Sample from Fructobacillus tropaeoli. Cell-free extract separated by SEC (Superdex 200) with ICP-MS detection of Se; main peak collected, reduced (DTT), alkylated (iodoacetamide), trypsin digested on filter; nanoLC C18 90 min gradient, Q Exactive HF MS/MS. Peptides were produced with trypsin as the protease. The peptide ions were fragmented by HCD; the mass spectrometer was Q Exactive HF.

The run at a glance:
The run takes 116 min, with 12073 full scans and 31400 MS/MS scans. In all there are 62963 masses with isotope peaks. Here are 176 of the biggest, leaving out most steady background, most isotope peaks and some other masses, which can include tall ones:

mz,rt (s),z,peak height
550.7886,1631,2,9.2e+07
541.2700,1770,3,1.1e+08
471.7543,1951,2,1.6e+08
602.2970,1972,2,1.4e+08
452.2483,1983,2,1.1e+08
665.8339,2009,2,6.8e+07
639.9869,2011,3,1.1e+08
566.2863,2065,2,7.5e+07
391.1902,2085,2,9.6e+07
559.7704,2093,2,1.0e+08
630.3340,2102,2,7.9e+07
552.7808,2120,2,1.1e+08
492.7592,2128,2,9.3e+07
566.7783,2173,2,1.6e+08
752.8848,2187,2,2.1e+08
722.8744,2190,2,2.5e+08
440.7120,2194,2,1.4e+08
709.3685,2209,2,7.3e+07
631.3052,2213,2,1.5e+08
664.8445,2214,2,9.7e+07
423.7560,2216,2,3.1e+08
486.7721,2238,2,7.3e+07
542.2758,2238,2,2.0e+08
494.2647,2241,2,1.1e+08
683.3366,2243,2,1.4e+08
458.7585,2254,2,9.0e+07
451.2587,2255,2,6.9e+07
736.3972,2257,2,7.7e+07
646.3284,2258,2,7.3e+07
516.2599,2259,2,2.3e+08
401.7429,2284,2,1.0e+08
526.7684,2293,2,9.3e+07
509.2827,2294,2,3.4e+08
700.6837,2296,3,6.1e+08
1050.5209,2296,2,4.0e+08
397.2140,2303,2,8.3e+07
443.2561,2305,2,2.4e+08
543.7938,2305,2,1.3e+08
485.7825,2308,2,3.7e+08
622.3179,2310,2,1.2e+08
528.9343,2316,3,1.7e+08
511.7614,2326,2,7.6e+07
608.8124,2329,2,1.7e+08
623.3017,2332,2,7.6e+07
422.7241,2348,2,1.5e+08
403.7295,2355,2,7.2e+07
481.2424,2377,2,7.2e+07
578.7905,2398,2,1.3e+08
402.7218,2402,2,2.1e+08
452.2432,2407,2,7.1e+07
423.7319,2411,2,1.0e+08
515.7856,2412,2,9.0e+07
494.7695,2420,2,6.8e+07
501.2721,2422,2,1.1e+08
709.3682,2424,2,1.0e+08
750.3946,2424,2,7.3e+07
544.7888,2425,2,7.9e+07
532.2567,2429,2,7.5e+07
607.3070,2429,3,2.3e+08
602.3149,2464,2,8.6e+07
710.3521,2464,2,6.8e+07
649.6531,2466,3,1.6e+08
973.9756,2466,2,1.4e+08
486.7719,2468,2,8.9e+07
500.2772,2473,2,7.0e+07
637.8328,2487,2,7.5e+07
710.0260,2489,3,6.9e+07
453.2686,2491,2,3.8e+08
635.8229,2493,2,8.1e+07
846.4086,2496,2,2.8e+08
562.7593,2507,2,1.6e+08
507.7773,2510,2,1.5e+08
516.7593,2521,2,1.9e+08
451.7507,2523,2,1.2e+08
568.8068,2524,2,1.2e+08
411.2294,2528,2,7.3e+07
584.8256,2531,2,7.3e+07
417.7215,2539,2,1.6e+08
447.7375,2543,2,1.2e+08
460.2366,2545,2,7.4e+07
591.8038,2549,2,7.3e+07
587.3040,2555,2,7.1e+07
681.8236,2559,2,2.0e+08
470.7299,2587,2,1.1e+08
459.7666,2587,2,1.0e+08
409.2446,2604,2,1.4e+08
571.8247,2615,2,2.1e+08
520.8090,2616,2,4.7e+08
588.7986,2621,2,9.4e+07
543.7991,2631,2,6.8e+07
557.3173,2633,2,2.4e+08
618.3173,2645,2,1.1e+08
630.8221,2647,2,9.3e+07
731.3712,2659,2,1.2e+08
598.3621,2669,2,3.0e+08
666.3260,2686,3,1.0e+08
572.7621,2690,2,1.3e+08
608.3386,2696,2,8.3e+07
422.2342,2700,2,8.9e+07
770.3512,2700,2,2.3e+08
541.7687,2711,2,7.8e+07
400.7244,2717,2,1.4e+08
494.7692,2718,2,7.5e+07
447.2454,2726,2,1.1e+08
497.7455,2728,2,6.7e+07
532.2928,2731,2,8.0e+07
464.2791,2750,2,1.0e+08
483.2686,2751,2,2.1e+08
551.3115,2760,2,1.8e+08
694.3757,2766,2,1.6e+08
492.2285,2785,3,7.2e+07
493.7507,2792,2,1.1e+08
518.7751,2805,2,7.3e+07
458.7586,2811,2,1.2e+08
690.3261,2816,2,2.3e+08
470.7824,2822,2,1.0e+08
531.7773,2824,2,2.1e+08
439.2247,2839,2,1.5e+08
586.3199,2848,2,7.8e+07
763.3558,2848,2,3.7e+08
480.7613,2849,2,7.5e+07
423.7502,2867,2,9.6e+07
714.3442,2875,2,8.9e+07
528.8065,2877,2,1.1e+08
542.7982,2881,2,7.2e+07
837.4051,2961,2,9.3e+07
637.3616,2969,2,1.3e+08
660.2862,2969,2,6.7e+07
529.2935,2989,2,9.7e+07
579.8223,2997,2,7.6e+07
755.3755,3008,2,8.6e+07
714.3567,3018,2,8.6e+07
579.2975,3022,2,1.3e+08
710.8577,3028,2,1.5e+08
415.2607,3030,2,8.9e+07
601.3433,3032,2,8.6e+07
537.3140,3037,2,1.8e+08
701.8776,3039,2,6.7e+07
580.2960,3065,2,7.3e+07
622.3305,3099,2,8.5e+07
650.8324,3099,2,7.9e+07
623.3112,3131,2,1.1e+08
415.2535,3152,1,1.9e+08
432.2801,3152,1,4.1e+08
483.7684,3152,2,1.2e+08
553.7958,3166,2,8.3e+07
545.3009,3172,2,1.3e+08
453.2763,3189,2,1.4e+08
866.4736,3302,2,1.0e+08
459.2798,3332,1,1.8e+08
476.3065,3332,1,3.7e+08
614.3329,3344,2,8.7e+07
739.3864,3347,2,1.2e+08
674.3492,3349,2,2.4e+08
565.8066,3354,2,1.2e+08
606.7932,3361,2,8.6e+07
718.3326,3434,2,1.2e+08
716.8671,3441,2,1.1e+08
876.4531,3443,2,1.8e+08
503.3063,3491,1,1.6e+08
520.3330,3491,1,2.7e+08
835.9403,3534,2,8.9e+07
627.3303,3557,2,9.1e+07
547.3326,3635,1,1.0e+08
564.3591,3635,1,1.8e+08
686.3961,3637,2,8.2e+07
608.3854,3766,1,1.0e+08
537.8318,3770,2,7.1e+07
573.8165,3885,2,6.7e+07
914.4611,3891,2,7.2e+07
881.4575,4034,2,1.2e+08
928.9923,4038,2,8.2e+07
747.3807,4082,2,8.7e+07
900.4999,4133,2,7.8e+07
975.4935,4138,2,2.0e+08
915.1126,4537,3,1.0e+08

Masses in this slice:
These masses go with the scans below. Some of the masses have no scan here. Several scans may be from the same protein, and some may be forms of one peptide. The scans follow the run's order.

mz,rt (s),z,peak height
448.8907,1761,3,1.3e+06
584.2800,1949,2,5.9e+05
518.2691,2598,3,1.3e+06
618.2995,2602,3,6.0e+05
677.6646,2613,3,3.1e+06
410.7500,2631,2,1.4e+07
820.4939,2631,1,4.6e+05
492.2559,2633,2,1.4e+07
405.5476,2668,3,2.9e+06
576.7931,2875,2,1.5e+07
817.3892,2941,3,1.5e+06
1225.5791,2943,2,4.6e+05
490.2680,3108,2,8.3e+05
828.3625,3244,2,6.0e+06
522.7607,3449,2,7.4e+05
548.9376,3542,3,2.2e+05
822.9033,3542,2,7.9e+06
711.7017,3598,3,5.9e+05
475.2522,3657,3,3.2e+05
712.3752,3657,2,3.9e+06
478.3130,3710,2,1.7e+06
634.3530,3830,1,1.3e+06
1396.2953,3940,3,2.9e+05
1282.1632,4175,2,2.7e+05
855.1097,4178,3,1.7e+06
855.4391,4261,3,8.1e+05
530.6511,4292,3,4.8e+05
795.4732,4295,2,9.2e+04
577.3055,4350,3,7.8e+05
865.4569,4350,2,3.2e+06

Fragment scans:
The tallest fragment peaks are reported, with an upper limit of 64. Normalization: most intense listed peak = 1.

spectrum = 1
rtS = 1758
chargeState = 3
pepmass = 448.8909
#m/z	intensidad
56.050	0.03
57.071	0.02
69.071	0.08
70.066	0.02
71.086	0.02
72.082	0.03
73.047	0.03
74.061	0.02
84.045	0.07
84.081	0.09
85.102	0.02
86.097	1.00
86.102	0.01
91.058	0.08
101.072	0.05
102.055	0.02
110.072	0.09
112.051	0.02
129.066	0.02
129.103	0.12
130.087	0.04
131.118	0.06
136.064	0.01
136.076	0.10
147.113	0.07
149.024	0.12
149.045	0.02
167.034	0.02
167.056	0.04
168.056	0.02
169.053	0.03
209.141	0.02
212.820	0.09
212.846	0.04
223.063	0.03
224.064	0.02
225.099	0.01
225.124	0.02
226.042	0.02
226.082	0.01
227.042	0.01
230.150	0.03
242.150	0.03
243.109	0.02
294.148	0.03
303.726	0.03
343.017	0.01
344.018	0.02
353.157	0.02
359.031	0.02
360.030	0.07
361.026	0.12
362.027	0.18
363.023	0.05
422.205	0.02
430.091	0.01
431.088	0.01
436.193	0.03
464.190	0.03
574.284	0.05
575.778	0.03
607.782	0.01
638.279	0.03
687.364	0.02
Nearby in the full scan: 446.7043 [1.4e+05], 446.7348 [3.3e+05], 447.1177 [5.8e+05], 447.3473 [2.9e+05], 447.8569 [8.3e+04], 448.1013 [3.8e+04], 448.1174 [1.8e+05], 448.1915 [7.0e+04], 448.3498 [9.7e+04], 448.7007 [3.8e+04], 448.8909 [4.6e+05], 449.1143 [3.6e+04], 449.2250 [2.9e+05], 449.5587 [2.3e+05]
Rank 1: IQNTHLSEQM[Oxidation]K
Confidence in the match: tentative
Not ruled out: -
Protein: DNA gyrase subunit A (gyrA, A0A3F3H0R1), if the peptide is right
Interpreted peaks: 74.061 y1^2, 84.045 Imm-E-H2O, 84.081 Imm-K-NH3, 86.097 Imm-L/I, 101.072 Imm-Q, 102.055 Imm-E, 110.072 Imm-H, 129.103 y1-H2O, 130.087 y1-NH3, 147.113 y1, 225.124 b2-NH3, 230.150 y2-CH4SO, 242.150 b2, 294.148 y2, 353.157 NTH internal, 422.205 y3, 574.284 y5-CH4SO, 607.782 y10-NH3^2, 638.279 y5, 687.364 y6-CH4SO

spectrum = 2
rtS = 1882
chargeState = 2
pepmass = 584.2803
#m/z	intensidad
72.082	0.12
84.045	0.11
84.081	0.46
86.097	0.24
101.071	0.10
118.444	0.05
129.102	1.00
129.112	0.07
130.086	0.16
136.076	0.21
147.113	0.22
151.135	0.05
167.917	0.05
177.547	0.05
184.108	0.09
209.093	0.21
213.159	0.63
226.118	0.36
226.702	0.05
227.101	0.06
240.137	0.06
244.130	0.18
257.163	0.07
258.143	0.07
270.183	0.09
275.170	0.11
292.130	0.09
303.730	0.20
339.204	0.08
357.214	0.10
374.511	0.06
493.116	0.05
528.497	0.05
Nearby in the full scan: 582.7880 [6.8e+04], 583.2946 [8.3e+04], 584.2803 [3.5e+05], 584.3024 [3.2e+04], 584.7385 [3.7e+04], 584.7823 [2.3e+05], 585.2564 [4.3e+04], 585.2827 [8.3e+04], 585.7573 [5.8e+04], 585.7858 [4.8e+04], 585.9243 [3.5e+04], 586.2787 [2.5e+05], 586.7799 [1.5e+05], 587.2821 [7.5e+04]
Rank 1: DKLEDEYQK
Confidence in the match: good
Not ruled out: -
Protein: DNA gyrase subunit A (gyrA, A0A3F3H0R1)
Interpreted peaks: 84.045 Imm-E-H2O, 84.081 Imm-K-NH3, 86.097 Imm-L/I, 101.071 Imm-Q, 129.102 y1-H2O, 130.086 y1-NH3, 136.076 Imm-Y, 147.113 y1, 226.118 b2-H2O, 227.101 b2-NH3, 244.130 b2, 258.143 y2-NH3, 275.170 y2, 339.204 b3-H2O, 357.214 b3

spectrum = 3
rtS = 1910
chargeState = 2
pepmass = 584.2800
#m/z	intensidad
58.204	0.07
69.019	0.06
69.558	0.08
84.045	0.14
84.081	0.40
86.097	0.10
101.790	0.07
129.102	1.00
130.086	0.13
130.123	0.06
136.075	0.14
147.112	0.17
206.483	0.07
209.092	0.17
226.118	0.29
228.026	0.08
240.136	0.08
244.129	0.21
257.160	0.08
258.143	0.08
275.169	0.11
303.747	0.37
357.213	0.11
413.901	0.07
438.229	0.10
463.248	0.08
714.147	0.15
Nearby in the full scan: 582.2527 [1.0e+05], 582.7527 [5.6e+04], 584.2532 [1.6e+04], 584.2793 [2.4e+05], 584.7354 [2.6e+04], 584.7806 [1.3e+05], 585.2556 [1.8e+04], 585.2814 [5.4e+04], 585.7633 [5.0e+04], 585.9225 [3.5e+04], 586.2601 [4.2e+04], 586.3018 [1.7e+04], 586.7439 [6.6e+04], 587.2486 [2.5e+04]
Same precursor as scan 2 and at about the same time. Recurring here: that scan's b2, b3, y1 and y2.
Rank 1: DKLEDEYQK
Confidence in the match: firm
Not ruled out: -
Protein: DNA gyrase subunit A (gyrA, A0A3F3H0R1)
Interpreted peaks: 84.045 Imm-E-H2O, 84.081 Imm-K-NH3, 86.097 Imm-L/I, 129.102 y1-H2O, 130.086 y1-NH3, 136.075 Imm-Y, 147.112 y1, 226.118 b2-H2O, 244.129 b2, 257.160 y2-H2O, 258.143 y2-NH3, 275.169 y2, 357.213 b3, 438.229 y3

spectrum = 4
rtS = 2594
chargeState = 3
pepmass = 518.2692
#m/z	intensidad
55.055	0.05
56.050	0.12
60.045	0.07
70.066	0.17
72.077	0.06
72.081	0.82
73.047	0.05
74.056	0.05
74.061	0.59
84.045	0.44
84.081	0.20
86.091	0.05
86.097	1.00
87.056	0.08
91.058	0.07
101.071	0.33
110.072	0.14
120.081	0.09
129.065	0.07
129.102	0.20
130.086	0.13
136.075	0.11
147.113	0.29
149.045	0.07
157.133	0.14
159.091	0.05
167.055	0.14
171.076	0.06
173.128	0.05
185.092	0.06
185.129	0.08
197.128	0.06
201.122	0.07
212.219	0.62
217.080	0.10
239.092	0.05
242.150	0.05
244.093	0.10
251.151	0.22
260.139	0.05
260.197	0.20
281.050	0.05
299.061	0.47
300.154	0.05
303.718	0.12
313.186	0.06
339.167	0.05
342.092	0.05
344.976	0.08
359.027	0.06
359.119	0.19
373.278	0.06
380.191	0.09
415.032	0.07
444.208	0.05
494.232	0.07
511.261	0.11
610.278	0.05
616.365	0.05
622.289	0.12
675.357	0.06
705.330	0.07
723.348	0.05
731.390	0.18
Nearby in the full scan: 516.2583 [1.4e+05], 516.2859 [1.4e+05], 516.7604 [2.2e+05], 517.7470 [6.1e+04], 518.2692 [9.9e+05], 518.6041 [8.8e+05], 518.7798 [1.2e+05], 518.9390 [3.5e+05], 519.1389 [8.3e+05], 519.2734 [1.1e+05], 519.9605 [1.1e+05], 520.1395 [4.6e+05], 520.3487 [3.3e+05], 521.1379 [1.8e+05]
Rank 1: LHENQTVDQDILK
Confidence in the match: firm
Not ruled out: -
Protein: Cell surface hydrolase (FTRO_0010760, A0A3F3HCE2)
Interpreted peaks: 72.081 Imm-V, 74.061 y1^2, 84.045 Imm-E-H2O, 84.081 Imm-K-NH3, 86.097 Imm-L/I, 87.056 Imm-N, 101.071 Imm-Q, 110.072 Imm-H, 129.102 y1-H2O, 130.086 y1-NH3, 147.113 y1, 173.128 TV-CO internal, 201.122 TV internal, 244.093 EN internal, 251.151 b2, 260.197 y2, 359.119 DQD internal, 373.278 y3, 380.191 b3, 444.208 QTVD internal, 494.232 b4, 616.365 y5, 622.289 b5, 705.330 b6-H2O, 723.348 b6, 731.390 y6

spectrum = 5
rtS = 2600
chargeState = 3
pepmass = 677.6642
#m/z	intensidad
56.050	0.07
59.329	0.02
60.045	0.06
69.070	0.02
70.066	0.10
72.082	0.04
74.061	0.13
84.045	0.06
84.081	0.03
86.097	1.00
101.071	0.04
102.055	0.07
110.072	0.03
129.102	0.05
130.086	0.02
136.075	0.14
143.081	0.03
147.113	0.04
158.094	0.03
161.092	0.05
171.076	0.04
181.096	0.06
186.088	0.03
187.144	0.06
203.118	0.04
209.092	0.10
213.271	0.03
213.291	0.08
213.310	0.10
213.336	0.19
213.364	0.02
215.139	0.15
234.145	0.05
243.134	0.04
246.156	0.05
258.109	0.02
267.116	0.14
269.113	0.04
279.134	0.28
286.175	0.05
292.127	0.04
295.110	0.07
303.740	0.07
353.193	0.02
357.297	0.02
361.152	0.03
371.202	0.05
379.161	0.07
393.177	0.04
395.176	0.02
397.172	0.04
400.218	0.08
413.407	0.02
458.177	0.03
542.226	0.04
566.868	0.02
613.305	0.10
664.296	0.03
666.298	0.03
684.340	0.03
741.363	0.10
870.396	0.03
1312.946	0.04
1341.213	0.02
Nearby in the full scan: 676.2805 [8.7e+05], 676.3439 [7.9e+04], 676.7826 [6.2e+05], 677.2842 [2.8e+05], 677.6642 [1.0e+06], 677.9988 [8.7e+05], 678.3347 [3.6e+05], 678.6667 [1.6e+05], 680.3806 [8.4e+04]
Rank 1: QPSTYQETLIEGAGGQHSK
Confidence in the match: good
Not ruled out: -
Protein: Cell surface hydrolase (FTRO_0010760, A0A3F3HCE2)
Interpreted peaks: 60.045 Imm-S, 70.066 Imm-P, 74.061 y1^2, 84.045 Imm-E-H2O, 84.081 Imm-K-NH3, 86.097 Imm-L/I, 101.071 a1, 102.055 Imm-E, 110.072 Imm-H, 129.102 y1-H2O, 130.086 y1-NH3, 136.075 Imm-Y, 147.113 y1, 186.088 GQ internal, 187.144 TL-CO internal, 209.092 b2-NH3, 215.139 TL internal, 234.145 y2, 243.134 IE internal, 258.109 QE internal, 292.127 YQ internal, 353.193 y3-H2O, 371.202 y3, 393.177 TYQ internal, 397.172 b4-NH3, 613.305 y6, 684.340 y7, 741.363 y8, 870.396 y9

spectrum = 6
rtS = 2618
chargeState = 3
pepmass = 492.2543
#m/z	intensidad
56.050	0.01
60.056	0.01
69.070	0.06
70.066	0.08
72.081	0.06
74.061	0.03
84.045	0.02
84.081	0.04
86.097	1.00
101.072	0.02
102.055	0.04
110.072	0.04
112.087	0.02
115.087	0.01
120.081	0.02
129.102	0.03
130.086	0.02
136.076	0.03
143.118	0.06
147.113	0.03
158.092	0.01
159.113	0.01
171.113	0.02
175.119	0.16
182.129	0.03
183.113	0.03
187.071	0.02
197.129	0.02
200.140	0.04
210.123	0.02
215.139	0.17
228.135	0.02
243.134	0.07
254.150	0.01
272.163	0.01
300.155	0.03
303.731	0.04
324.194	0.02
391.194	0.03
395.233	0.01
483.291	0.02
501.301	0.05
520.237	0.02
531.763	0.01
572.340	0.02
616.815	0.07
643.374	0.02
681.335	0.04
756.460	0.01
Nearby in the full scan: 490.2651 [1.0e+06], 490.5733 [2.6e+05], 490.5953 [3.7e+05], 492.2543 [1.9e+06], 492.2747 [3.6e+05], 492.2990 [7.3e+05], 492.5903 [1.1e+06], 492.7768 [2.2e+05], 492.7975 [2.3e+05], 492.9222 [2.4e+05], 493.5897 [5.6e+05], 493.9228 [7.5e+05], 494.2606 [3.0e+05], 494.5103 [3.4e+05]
Rank 1: IEGITGIRDETDR
Confidence in the match: firm
Not ruled out: -
Protein: DNA gyrase subunit A (gyrA, A0A3F3H0R1)
Interpreted peaks: 74.061 Imm-T, 84.045 Imm-E-H2O, 86.097 Imm-L/I, 102.055 Imm-E, 112.087 Imm-R-NH3, 143.118 GI-CO internal, 158.092 y1-NH3, 171.113 GI internal, 175.119 y1, 187.071 EG internal, 215.139 a2, 243.134 b2, 272.163 a3, 300.155 b3, 391.194 y3, 395.233 b4-H2O, 520.237 y4, 531.763 y9^2, 616.815 y11^2, 681.335 y12^2

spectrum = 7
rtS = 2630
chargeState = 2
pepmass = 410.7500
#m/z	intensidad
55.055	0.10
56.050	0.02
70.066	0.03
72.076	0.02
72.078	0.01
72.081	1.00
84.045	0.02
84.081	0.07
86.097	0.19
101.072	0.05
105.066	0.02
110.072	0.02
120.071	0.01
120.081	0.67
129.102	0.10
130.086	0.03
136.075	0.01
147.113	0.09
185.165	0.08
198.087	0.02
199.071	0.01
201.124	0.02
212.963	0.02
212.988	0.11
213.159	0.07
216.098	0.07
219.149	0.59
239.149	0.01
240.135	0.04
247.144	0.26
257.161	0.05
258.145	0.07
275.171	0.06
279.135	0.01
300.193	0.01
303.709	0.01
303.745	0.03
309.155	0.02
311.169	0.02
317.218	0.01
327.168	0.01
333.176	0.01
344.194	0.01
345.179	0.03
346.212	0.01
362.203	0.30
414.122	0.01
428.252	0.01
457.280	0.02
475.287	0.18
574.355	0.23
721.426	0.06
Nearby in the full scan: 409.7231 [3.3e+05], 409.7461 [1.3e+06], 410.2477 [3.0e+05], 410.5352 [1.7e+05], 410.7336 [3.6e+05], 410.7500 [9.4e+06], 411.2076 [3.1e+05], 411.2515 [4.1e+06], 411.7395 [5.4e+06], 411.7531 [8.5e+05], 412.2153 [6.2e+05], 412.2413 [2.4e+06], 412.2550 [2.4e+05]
Rank 1: VFVISQK
Confidence in the match: firm
Not ruled out: -
Protein: DNA gyrase subunit A (gyrA, A0A3F3H0R1)
Interpreted peaks: 72.081 Imm-V, 84.045 Imm-Q-NH3, 84.081 Imm-K-NH3, 86.097 Imm-L/I, 101.072 Imm-Q, 120.081 Imm-F, 129.102 y1-H2O, 130.086 y1-NH3, 147.113 y1, 185.165 VI-CO internal, 198.087 SQ-H2O internal, 201.124 IS internal, 213.159 VI internal, 216.098 SQ internal, 219.149 a2, 247.144 b2, 257.161 y2-H2O, 258.145 y2-NH3, 275.171 y2, 300.193 VIS internal, 344.194 y3-H2O, 345.179 y3-NH3, 346.212 b3, 362.203 y3, 428.252 VISQ internal, 457.280 y4-H2O, 475.287 y4, 574.355 y5, 721.426 y6

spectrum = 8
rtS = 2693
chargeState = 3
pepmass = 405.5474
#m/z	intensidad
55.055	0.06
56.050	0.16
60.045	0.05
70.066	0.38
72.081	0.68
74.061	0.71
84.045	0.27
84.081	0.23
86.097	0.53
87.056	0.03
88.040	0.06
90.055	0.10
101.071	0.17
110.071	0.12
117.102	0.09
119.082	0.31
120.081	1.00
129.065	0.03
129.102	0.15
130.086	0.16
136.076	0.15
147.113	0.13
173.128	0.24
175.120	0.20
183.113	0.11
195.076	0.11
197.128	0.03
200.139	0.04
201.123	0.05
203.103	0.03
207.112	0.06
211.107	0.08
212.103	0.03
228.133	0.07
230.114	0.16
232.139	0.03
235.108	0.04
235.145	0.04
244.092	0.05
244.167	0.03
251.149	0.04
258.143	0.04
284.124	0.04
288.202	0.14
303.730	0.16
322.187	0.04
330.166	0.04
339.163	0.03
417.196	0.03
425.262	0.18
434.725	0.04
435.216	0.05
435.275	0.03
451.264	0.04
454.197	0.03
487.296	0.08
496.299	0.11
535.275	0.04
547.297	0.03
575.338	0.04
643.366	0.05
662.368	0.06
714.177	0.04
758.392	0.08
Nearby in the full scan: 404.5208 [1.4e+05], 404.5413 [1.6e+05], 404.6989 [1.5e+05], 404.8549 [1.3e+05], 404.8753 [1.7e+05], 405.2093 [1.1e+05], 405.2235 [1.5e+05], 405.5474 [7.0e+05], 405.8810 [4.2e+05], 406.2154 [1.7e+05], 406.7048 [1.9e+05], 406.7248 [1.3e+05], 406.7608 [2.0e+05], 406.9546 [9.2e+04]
Rank 1: TQVQDFAHIR
Confidence in the match: firm
Not ruled out: -
Protein: DNA gyrase subunit A (gyrA, A0A3F3H0R1)
Interpreted peaks: 72.081 Imm-V, 74.061 a1, 84.045 Imm-Q-NH3, 86.097 Imm-L/I, 88.040 Imm-D, 101.071 Imm-Q, 110.071 Imm-H, 120.081 Imm-F, 175.120 y1, 200.139 QV-CO internal, 212.103 b2-H2O, 228.133 QV internal, 230.114 b2, 244.092 QD internal, 251.149 HI internal, 288.202 y2, 322.187 y5^2, 425.262 y3, 434.725 y7-H2O^2, 435.216 y7-NH3^2, 496.299 y4, 643.366 y5, 758.392 y6

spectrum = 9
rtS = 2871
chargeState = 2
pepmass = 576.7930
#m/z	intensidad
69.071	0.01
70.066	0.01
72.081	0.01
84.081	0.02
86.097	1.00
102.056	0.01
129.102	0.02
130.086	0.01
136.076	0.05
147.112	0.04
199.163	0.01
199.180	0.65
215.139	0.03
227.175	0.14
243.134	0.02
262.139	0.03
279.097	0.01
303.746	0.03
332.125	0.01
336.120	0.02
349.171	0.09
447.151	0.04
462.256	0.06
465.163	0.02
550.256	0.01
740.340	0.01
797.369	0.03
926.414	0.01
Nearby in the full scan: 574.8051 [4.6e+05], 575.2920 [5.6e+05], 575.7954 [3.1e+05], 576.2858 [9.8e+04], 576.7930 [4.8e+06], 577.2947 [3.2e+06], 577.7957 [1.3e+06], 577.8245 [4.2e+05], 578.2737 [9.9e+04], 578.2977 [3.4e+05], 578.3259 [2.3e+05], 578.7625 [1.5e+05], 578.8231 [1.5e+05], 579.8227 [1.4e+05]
Rank 1: LIEGYDLSDK
Confidence in the match: firm
Not ruled out: -
Protein: DNA gyrase subunit A (gyrA, A0A3F3H0R1)
Interpreted peaks: 84.081 Imm-K-NH3, 86.097 Imm-L/I, 102.056 Imm-E, 129.102 y1-H2O, 130.086 y1-NH3, 136.076 Imm-Y, 147.112 y1, 199.180 a2, 215.139 IE-CO internal, 227.175 b2, 243.134 IE internal, 262.139 y2, 279.097 YD internal, 336.120 GYD internal, 349.171 y3, 462.256 y4, 465.163 EGYD internal, 740.340 y6, 797.369 y7, 926.414 y8

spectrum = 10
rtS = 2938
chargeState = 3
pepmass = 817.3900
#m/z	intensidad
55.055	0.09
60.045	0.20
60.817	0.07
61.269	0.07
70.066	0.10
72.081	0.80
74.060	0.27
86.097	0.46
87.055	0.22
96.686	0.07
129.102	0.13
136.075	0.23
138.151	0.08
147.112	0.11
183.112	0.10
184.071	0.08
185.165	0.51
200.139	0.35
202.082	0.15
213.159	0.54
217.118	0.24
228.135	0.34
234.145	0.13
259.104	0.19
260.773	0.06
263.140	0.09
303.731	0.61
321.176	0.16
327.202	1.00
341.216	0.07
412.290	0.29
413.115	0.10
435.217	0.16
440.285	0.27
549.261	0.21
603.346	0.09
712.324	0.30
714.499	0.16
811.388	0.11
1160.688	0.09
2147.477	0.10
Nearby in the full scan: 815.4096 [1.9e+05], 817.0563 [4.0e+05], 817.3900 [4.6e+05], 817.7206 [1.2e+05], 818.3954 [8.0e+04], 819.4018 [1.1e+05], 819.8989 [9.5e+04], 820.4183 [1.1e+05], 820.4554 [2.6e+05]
Rank 1: VLNIYGNSTGGSASDTTVYNNSSK isolated at M+1
Confidence in the match: good
Not ruled out: -
Protein: Cell surface hydrolase (FTRO_0010760, A0A3F3HCE2)
Interpreted peaks: 60.045 Imm-S, 72.081 Imm-V, 74.060 y1^2, 86.097 Imm-L/I, 87.055 Imm-N, 129.102 y1-H2O, 136.075 Imm-Y, 147.112 y1, 184.071 NS-H2O internal, 185.165 a2, 200.139 LN-CO internal, 202.082 NS internal, 213.159 b2, 217.118 y2-NH3, 228.135 LN internal, 234.145 y2, 259.104 GNS internal, 263.140 VY internal, 321.176 y3, 327.202 b3, 341.216 LNI internal, 412.290 a4, 435.217 y4, 440.285 b4, 549.261 y5, 603.346 b5, 712.324 y6, 811.388 y7

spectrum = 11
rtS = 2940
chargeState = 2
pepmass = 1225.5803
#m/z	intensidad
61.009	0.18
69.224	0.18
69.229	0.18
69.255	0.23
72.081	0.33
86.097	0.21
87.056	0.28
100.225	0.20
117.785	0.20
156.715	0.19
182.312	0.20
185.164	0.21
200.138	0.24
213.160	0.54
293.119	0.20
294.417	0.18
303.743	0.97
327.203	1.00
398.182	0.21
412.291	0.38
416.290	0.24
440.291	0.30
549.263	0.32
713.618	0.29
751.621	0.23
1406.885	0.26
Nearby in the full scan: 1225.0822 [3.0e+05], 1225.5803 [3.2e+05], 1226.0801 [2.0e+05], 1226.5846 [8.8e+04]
Rank 1: VLNIYGNSTGGSASDTTVYNNSSK isolated at M+1
Confidence in the match: tentative
Not ruled out: -
Protein: Cell surface hydrolase (FTRO_0010760, A0A3F3HCE2), if the peptide is right
Interpreted peaks: 72.081 Imm-V, 86.097 Imm-L/I, 87.056 Imm-N, 185.164 a2, 213.160 b2, 327.203 b3, 412.291 a4, 440.291 b4, 549.263 y5

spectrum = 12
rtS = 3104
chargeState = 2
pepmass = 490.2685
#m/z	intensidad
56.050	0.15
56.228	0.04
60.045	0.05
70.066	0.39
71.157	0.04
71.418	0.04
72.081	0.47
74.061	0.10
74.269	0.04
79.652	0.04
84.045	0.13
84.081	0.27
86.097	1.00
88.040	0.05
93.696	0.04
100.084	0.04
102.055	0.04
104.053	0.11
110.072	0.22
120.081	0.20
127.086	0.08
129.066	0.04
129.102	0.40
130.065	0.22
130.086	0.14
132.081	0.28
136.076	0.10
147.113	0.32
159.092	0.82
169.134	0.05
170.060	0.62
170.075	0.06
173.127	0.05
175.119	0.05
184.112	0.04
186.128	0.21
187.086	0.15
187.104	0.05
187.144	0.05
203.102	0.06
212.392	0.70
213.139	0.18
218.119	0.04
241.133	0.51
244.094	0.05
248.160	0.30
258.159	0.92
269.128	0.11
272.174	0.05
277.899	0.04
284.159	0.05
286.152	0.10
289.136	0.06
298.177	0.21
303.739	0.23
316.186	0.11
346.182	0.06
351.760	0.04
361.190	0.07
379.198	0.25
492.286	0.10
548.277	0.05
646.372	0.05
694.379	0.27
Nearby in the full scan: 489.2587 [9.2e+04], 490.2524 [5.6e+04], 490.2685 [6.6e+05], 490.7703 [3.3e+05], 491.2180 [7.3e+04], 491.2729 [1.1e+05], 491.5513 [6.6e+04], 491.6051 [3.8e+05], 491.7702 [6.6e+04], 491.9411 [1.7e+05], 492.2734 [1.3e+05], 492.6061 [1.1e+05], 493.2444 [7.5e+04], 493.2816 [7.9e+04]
Rank 1: WVTTIMTK
Confidence in the match: firm
Not ruled out: -
Protein: Cell surface hydrolase (FTRO_0010760, A0A3F3HCE2)
Interpreted peaks: 72.081 Imm-V, 74.061 Imm-T, 84.081 Imm-K-NH3, 86.097 Imm-L/I, 104.053 Imm-M, 129.102 y1-H2O, 130.086 y1-NH3, 147.113 y1, 159.092 Imm-W, 203.102 TT internal, 248.160 y2, 258.159 a2, 286.152 b2, 298.177 TTI-H2O internal, 316.186 TTI internal, 361.190 y3-H2O, 379.198 y3, 492.286 y4, 694.379 y6

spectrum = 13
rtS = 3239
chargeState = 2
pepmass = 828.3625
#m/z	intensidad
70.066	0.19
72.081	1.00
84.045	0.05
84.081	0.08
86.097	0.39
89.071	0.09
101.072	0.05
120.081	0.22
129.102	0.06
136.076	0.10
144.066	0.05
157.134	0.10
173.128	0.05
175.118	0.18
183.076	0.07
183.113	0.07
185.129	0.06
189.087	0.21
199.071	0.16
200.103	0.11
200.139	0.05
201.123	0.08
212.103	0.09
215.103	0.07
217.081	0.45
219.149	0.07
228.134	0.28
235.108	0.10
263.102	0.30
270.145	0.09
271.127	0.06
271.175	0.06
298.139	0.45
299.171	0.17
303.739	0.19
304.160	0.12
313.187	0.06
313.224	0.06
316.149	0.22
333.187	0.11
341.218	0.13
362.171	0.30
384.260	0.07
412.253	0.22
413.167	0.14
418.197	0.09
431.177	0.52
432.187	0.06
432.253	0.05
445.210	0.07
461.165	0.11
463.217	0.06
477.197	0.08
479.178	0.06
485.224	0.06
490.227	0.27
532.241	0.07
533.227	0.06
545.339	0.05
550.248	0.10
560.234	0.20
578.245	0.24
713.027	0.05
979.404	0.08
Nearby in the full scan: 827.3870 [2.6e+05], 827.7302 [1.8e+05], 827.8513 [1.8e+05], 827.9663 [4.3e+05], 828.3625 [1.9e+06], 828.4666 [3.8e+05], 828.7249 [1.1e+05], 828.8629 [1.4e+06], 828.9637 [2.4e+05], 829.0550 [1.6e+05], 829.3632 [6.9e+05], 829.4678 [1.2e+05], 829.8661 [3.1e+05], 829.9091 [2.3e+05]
Rank 1: DTVDFVPNYDGEER
Confidence in the match: firm
Not ruled out: -
Protein: DNA gyrase subunit A (gyrA, A0A3F3H0R1)
Interpreted peaks: 70.066 Imm-P, 72.081 Imm-V, 84.045 Imm-E-H2O, 120.081 Imm-F, 136.076 Imm-Y, 173.128 TV-CO internal, 175.118 y1, 183.113 TV-H2O internal, 189.087 a2, 199.071 b2-H2O, 201.123 TV internal, 212.103 PN internal, 215.103 VD internal, 217.081 b2, 235.108 DF-CO internal, 263.102 DF internal, 298.139 b3-H2O, 304.160 y2, 316.149 b3, 362.171 VDF internal, 413.167 b4-H2O, 431.177 b4, 463.217 TVDF internal, 490.227 y4, 550.248 a5, 560.234 b5-H2O, 578.245 b5, 979.404 y8
Another precursor seems to contribute: AGVIAINQSNAALVSAR (2+), giving 228.134 b3, 333.187 y3, 341.218 b4, 412.253 b5, 432.253 y4, 545.339 y5

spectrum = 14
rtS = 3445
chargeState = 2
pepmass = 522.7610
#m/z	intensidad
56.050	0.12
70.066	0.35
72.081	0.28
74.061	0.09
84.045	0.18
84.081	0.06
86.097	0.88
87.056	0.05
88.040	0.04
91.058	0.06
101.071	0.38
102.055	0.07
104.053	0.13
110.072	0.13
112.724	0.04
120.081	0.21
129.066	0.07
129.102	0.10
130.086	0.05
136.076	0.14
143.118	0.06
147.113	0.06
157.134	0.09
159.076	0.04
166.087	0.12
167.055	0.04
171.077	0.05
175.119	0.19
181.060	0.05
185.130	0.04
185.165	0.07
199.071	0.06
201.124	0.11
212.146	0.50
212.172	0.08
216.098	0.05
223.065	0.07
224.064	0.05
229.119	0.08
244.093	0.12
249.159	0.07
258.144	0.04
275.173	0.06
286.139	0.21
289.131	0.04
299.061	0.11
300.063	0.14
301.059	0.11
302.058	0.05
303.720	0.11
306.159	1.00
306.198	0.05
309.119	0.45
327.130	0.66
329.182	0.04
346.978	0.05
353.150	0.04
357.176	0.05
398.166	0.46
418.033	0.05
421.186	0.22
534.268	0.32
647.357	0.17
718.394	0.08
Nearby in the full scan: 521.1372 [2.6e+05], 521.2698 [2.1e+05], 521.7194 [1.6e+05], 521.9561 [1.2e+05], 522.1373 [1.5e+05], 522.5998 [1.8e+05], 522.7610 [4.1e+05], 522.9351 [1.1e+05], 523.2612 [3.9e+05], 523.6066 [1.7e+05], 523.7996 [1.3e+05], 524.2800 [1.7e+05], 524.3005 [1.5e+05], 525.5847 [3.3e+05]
Rank 1: [Gln->pyro-Glu]-QSQAILDMR
Confidence in the match: firm
Not ruled out: -
Protein: DNA gyrase subunit A (gyrA, A0A3F3H0R1)
Interpreted peaks: 84.045 a1, 86.097 Imm-L/I, 88.040 Imm-D, 101.071 Imm-Q, 104.053 Imm-M, 157.134 AI-CO internal, 171.077 a2, 175.119 y1, 181.060 b2-H2O, 185.130 AI internal, 199.071 b2, 201.124 LD-CO internal, 216.098 SQ internal, 229.119 LD internal, 289.131 y2-NH3, 306.159 y2, 309.119 b3-H2O, 327.130 b3, 398.166 b4, 421.186 y3, 534.268 y4, 647.357 y5, 718.394 y6

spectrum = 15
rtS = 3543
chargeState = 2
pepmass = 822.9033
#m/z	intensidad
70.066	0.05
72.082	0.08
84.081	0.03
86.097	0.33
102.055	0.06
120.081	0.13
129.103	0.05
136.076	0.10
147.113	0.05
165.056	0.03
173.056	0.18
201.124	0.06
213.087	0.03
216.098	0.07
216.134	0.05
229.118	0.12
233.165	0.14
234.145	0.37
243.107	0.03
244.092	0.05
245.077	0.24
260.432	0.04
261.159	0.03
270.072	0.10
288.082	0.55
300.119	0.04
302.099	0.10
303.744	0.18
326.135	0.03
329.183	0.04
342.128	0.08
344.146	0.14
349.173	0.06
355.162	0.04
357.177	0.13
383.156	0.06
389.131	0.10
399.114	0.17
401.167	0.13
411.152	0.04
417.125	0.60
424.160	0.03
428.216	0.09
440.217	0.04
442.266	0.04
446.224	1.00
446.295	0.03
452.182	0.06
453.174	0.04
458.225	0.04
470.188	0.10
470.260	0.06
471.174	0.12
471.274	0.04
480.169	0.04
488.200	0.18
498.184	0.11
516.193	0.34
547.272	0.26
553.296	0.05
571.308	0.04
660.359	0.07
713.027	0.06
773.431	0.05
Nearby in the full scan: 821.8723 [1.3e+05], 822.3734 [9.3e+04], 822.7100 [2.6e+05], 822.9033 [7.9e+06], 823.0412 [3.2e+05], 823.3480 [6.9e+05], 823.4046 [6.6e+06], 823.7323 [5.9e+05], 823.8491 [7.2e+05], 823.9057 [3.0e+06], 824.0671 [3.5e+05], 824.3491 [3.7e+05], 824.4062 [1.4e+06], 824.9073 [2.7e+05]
Rank 1: DGDEVIGADILTPDSK
Confidence in the match: firm
Not ruled out: -
Protein: DNA gyrase subunit A (gyrA, A0A3F3H0R1)
Interpreted peaks: 70.066 Imm-P, 72.082 Imm-V, 84.081 Imm-K-NH3, 86.097 Imm-L/I, 102.055 Imm-E, 129.103 y1-H2O, 147.113 y1, 173.056 b2, 201.124 EV-CO internal, 213.087 PD internal, 216.134 y2-H2O, 229.118 EV internal, 234.145 y2, 244.092 GAD internal, 245.077 DE internal, 270.072 b3-H2O, 288.082 b3, 300.119 PDS internal, 302.099 GDE internal, 326.135 DEV-H2O internal, 344.146 DEV internal, 349.173 y3, 357.177 IGAD internal, 389.131 a4, 399.114 b4-H2O, 401.167 GDEV internal, 417.125 b4, 428.216 y4-H2O, 446.224 y4, 488.200 a5, 498.184 b5-H2O, 516.193 b5, 547.272 y5, 660.359 y6

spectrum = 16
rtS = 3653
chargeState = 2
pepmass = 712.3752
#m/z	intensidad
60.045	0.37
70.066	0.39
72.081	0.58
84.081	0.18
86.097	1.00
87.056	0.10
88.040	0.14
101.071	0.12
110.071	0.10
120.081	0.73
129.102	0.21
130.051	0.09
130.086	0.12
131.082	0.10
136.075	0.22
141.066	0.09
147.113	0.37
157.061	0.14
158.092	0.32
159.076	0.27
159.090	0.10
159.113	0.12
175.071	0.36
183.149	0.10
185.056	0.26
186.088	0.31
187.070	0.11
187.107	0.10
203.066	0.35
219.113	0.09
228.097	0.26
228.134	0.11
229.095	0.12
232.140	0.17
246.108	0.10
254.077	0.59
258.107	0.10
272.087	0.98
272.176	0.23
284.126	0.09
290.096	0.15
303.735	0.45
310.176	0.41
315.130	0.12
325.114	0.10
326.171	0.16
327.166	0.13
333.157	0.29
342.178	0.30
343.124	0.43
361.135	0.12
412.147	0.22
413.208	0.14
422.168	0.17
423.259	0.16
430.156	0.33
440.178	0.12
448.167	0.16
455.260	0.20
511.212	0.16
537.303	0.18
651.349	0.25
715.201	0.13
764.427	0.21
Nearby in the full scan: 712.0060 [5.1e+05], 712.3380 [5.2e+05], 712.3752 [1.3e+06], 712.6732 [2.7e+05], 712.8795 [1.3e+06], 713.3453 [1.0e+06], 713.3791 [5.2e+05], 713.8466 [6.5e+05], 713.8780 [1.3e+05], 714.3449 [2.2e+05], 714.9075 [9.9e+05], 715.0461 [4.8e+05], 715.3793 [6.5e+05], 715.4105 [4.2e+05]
Rank 1: DSSASVILNNLYK
Confidence in the match: firm
Not ruled out: -
Protein: DNA gyrase subunit A (gyrA, A0A3F3H0R1)
Interpreted peaks: 60.045 Imm-S, 72.081 Imm-V, 84.081 Imm-K-NH3, 86.097 Imm-L/I, 87.056 Imm-N, 88.040 a1, 129.102 y1-H2O, 130.086 y1-NH3, 131.082 SA-CO internal, 136.075 Imm-Y, 141.066 SA-H2O internal, 147.113 y1, 159.076 SA internal, 159.113 SV-CO internal, 175.071 a2, 185.056 b2-H2O, 187.107 SV internal, 203.066 b2, 228.097 SSA-H2O internal, 228.134 LN internal, 229.095 NN internal, 246.108 SSA internal, 272.087 b3-H2O, 290.096 b3, 310.176 y2, 342.178 LNN internal, 343.124 b4-H2O, 361.135 b4, 423.259 y3, 430.156 b5-H2O, 448.167 b5, 455.260 ILNN internal, 537.303 y4, 651.349 y5, 764.427 y6

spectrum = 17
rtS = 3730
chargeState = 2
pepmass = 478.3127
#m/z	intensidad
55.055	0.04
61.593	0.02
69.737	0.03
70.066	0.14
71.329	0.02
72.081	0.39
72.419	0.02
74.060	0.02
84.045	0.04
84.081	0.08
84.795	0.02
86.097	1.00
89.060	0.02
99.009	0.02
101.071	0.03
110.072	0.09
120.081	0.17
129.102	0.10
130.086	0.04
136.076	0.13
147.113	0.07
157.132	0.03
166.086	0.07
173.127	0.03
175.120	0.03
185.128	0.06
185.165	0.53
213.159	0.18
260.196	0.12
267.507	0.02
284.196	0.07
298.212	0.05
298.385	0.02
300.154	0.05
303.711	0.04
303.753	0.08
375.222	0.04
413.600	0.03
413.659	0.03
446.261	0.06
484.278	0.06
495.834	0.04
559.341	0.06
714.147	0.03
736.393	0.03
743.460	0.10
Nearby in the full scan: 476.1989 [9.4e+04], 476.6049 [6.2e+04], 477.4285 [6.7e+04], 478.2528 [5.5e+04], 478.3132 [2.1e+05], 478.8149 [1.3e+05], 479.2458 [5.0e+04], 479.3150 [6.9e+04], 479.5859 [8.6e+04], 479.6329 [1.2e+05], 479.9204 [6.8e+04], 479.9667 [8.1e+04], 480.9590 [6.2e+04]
Rank 1: LVALIADLK
Confidence in the match: firm
Not ruled out: -
Protein: DNA gyrase subunit A (gyrA, A0A3F3H0R1)
Interpreted peaks: 72.081 Imm-V, 84.081 Imm-K-NH3, 86.097 Imm-L/I, 129.102 y1-H2O, 130.086 y1-NH3, 147.113 y1, 157.132 AL-CO internal, 185.128 AL internal, 185.165 a2, 213.159 b2, 260.196 y2, 284.196 b3, 298.212 ALI internal, 300.154 IAD internal, 375.222 y3, 446.261 y4, 559.341 y5, 743.460 y7

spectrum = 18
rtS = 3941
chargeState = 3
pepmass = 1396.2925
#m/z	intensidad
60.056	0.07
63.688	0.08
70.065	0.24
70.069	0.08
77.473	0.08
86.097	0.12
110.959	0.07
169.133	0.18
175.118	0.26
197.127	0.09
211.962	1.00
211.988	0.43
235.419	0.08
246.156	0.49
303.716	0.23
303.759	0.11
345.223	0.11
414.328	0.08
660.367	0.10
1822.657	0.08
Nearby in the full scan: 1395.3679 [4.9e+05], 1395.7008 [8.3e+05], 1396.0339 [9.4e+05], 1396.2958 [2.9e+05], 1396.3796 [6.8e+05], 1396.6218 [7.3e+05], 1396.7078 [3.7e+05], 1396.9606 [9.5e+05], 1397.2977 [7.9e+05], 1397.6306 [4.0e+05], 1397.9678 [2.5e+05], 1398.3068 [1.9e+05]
Rank 1: LEPVEMDDESPEAALAESQEEADNSQSPVSDQVSDLVAR
Confidence in the match: tentative
Not ruled out: -
Protein: DNA gyrase subunit A (gyrA, A0A3F3H0R1), if the peptide is right
Interpreted peaks: 70.065 Imm-P, 86.097 Imm-L/I, 175.118 y1, 246.156 y2, 345.223 y3, 660.367 y6

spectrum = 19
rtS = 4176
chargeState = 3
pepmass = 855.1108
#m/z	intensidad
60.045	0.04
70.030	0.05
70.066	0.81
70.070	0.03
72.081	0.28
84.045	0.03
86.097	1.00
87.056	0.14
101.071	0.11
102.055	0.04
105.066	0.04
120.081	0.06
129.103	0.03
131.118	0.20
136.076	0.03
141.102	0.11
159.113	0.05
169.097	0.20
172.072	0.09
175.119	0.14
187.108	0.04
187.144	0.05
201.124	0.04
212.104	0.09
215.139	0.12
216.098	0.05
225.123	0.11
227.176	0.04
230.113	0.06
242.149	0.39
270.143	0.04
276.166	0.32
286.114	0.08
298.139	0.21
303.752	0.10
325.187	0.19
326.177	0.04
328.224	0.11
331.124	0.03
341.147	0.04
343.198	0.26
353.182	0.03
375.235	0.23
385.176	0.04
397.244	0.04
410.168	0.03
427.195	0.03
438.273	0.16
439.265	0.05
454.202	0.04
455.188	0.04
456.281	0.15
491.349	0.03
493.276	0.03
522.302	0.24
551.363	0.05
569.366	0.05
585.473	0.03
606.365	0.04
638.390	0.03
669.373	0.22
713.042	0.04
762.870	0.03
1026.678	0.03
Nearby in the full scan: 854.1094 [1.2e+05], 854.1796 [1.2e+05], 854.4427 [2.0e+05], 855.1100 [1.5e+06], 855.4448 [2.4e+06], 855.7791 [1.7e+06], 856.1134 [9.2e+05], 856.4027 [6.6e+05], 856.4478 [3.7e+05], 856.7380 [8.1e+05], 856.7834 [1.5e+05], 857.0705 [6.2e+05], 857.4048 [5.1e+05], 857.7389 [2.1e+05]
Rank 1: IQTLLSVNGNPAESQDNLFFVTR
Confidence in the match: good
Not ruled out: -
Protein: DNA gyrase subunit A (gyrA, A0A3F3H0R1)
Interpreted peaks: 60.045 Imm-S, 70.066 Imm-P, 72.081 Imm-V, 84.045 Imm-E-H2O, 86.097 Imm-L/I, 87.056 Imm-N, 101.071 Imm-Q, 102.055 Imm-E, 120.081 Imm-F, 141.102 PA-CO internal, 159.113 SV-CO internal, 169.097 PA internal, 172.072 NG internal, 175.119 y1, 187.108 SV internal, 187.144 TL-CO internal, 201.124 LS internal, 212.104 NP internal, 215.139 TL internal, 216.098 SQ internal, 225.123 b2-NH3, 227.176 LL internal, 230.113 QT internal, 242.149 b2, 276.166 y2, 286.114 NGN internal, 298.139 PAE internal, 325.187 b3-H2O, 328.224 TLL internal, 331.124 SQD internal, 343.198 b3, 375.235 y3, 438.273 b4-H2O, 456.281 b4, 522.302 y4, 569.366 b5, 638.390 b6-H2O, 669.373 y5

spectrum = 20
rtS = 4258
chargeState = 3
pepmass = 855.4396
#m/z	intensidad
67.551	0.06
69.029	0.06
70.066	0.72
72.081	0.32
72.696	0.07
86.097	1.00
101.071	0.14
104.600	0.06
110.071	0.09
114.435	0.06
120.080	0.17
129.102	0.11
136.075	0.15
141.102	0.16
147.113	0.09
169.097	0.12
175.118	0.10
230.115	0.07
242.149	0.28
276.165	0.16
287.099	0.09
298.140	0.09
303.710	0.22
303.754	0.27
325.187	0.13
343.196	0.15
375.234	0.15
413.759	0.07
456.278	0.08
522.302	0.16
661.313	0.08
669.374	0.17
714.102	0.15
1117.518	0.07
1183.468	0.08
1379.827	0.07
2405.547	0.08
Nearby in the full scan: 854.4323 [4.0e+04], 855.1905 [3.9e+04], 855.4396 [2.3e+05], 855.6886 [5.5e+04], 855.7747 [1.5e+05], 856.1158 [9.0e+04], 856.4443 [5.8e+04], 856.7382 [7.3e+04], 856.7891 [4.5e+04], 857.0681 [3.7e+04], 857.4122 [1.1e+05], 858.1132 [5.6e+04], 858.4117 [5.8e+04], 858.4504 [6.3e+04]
Compared with scan 19, the neutral mass is about 0.99 Da heavier. Shared peaks include that scan's b2, b3, b4, y1, y2, y3, y4 and y5.
Rank 1: IQTLLSVN[Deamidated]GNPAESQDNLFFVTR
Confidence in the match: fair
Not ruled out: IQTLLSVNGN[Deamidated]PAESQDNLFFVTR (speculative); IQTLLSVNGNPAESQDN[Deamidated]LFFVTR (speculative)
Protein: DNA gyrase subunit A (gyrA, A0A3F3H0R1)
Interpreted peaks for the leading candidate: 70.066 Imm-P, 72.081 Imm-V, 86.097 Imm-L/I, 101.071 Imm-Q, 120.080 Imm-F, 141.102 PA-CO internal, 169.097 PA internal, 175.118 y1, 242.149 b2, 276.165 y2, 287.099 N[Deamidated]GN internal, 298.140 PAE internal, 325.187 b3-H2O, 343.196 b3, 375.234 y3, 456.278 b4, 522.302 y4, 669.374 y5

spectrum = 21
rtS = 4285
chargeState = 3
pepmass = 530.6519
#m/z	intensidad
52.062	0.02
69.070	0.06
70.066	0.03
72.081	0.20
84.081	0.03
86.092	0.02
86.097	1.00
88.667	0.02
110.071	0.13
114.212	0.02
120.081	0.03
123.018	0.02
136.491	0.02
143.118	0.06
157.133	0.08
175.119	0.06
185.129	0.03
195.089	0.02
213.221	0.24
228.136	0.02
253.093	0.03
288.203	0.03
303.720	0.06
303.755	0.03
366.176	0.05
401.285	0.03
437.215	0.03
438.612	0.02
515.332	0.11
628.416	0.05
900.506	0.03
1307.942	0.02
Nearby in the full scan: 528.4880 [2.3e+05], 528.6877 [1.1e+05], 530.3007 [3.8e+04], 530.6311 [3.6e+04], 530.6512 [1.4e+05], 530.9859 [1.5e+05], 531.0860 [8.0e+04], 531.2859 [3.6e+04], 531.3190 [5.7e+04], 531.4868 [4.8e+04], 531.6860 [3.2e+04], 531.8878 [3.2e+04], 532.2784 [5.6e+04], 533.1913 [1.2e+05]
Rank 1: IALDHIDAIINIIR
Confidence in the match: good
Not ruled out: -
Protein: DNA gyrase subunit A (gyrA, A0A3F3H0R1)
Interpreted peaks: 86.097 Imm-L/I, 110.071 Imm-H, 157.133 a2, 175.119 y1, 185.129 b2, 228.136 IN internal, 253.093 DH internal, 288.203 y2, 366.176 LDH internal, 401.285 y3, 437.215 ALDH internal, 515.332 y4, 628.416 y5

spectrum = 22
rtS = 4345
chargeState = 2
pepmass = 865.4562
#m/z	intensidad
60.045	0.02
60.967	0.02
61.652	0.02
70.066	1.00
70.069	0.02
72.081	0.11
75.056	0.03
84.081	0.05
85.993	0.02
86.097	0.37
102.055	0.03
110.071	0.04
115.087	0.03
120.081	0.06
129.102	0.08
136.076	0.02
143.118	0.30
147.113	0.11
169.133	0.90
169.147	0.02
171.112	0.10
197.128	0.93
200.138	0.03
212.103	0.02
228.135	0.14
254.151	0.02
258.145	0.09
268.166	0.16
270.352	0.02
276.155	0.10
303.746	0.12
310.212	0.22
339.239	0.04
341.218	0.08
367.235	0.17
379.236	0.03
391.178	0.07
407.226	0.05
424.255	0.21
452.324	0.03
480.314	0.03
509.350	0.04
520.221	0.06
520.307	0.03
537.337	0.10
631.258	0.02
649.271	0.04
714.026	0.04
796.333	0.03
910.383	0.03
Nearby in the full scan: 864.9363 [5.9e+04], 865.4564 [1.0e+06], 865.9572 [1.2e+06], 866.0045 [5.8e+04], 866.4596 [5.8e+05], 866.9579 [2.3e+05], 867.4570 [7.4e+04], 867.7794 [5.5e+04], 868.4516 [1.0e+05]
Rank 1: GIPVINLLNFEEDEK
Confidence in the match: firm
Not ruled out: -
Protein: DNA gyrase subunit A (gyrA, A0A3F3H0R1)
Interpreted peaks: 70.066 Imm-P, 72.081 Imm-V, 84.081 Imm-K-NH3, 86.097 Imm-L/I, 102.055 Imm-E, 120.081 Imm-F, 129.102 y1-H2O, 143.118 a2, 147.113 y1, 169.133 PV-CO internal, 171.112 b2, 197.128 PV internal, 200.138 IN-CO internal, 228.135 IN internal, 258.145 y2-H2O, 268.166 b3, 276.155 y2, 310.212 IPV internal, 339.239 a4, 341.218 INL internal, 367.235 b4, 391.178 y3, 424.255 PVIN internal, 452.324 a5, 480.314 b5, 520.221 y4, 537.337 PVINL internal, 631.258 y5-H2O, 649.271 y5, 796.333 y6, 910.383 y7

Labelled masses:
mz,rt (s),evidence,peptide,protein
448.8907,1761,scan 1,IQNTHLSEQM[Oxidation]K (only a guess),"gyrA, if the peptide is right"
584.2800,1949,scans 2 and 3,DKLEDEYQK,gyrA
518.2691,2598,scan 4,LHENQTVDQDILK,Cell surface hydrolase (A0A3F3HCE2)
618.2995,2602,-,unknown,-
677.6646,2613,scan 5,QPSTYQETLIEGAGGQHSK,Cell surface hydrolase (A0A3F3HCE2)
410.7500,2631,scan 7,VFVISQK,gyrA
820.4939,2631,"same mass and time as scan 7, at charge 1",VFVISQK,gyrA
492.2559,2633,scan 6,IEGITGIRDETDR,gyrA
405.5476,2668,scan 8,TQVQDFAHIR,gyrA
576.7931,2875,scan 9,LIEGYDLSDK,gyrA
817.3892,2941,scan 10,VLNIYGNSTGGSASDTTVYNNSSK isolated at M+1,Cell surface hydrolase (A0A3F3HCE2)
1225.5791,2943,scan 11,VLNIYGNSTGGSASDTTVYNNSSK isolated at M+1 (uncertain),"Cell surface hydrolase (A0A3F3HCE2), if the peptide is right"
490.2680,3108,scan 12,WVTTIMTK,Cell surface hydrolase (A0A3F3HCE2)
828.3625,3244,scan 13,DTVDFVPNYDGEER,gyrA
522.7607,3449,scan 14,[Gln->pyro-Glu]-QSQAILDMR,gyrA
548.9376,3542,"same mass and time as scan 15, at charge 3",DGDEVIGADILTPDSK,gyrA
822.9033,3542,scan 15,DGDEVIGADILTPDSK,gyrA
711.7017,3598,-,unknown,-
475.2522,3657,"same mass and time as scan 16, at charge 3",DSSASVILNNLYK,gyrA
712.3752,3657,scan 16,DSSASVILNNLYK,gyrA
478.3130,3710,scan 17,LVALIADLK,gyrA
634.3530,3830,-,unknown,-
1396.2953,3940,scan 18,LEPVEMDDESPEAALAESQEEADNSQSPVSDQVSDLVAR (uncertain),"gyrA, if the peptide is right"
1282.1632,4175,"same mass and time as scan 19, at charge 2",IQTLLSVNGNPAESQDNLFFVTR,gyrA
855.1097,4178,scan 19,IQTLLSVNGNPAESQDNLFFVTR,gyrA
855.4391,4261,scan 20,IQTLLSVN[Deamidated]GNPAESQDNLFFVTR (uncertain),gyrA
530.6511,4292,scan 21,IALDHIDAIINIIR,gyrA
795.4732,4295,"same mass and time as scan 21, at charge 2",IALDHIDAIINIIR,gyrA
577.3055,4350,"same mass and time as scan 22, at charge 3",GIPVINLLNFEEDEK,gyrA
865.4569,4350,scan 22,GIPVINLLNFEEDEK,gyrA

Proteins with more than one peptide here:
- Scans 2, 3, 6, 7, 8, 9, 13, 14, 15, 16, 17, 19, 20, 21 and 22: 13 peptides of DNA gyrase subunit A (gyrA, A0A3F3H0R1). These scans cover residues 142-155, 286-298, 310-322, 385-398, 410-428, 438-455, 583-620, 627-636 and 697-719 of its 858 residues. Scans 1 and 18 may belong here too.
- Scans 4, 5, 10 and 12: 4 peptides of Cell surface hydrolase (FTRO_0010760, A0A3F3HCE2). These scans cover residues 117-124, 216-239 and 247-278 of its 282 residues. Scan 11 may belong here too.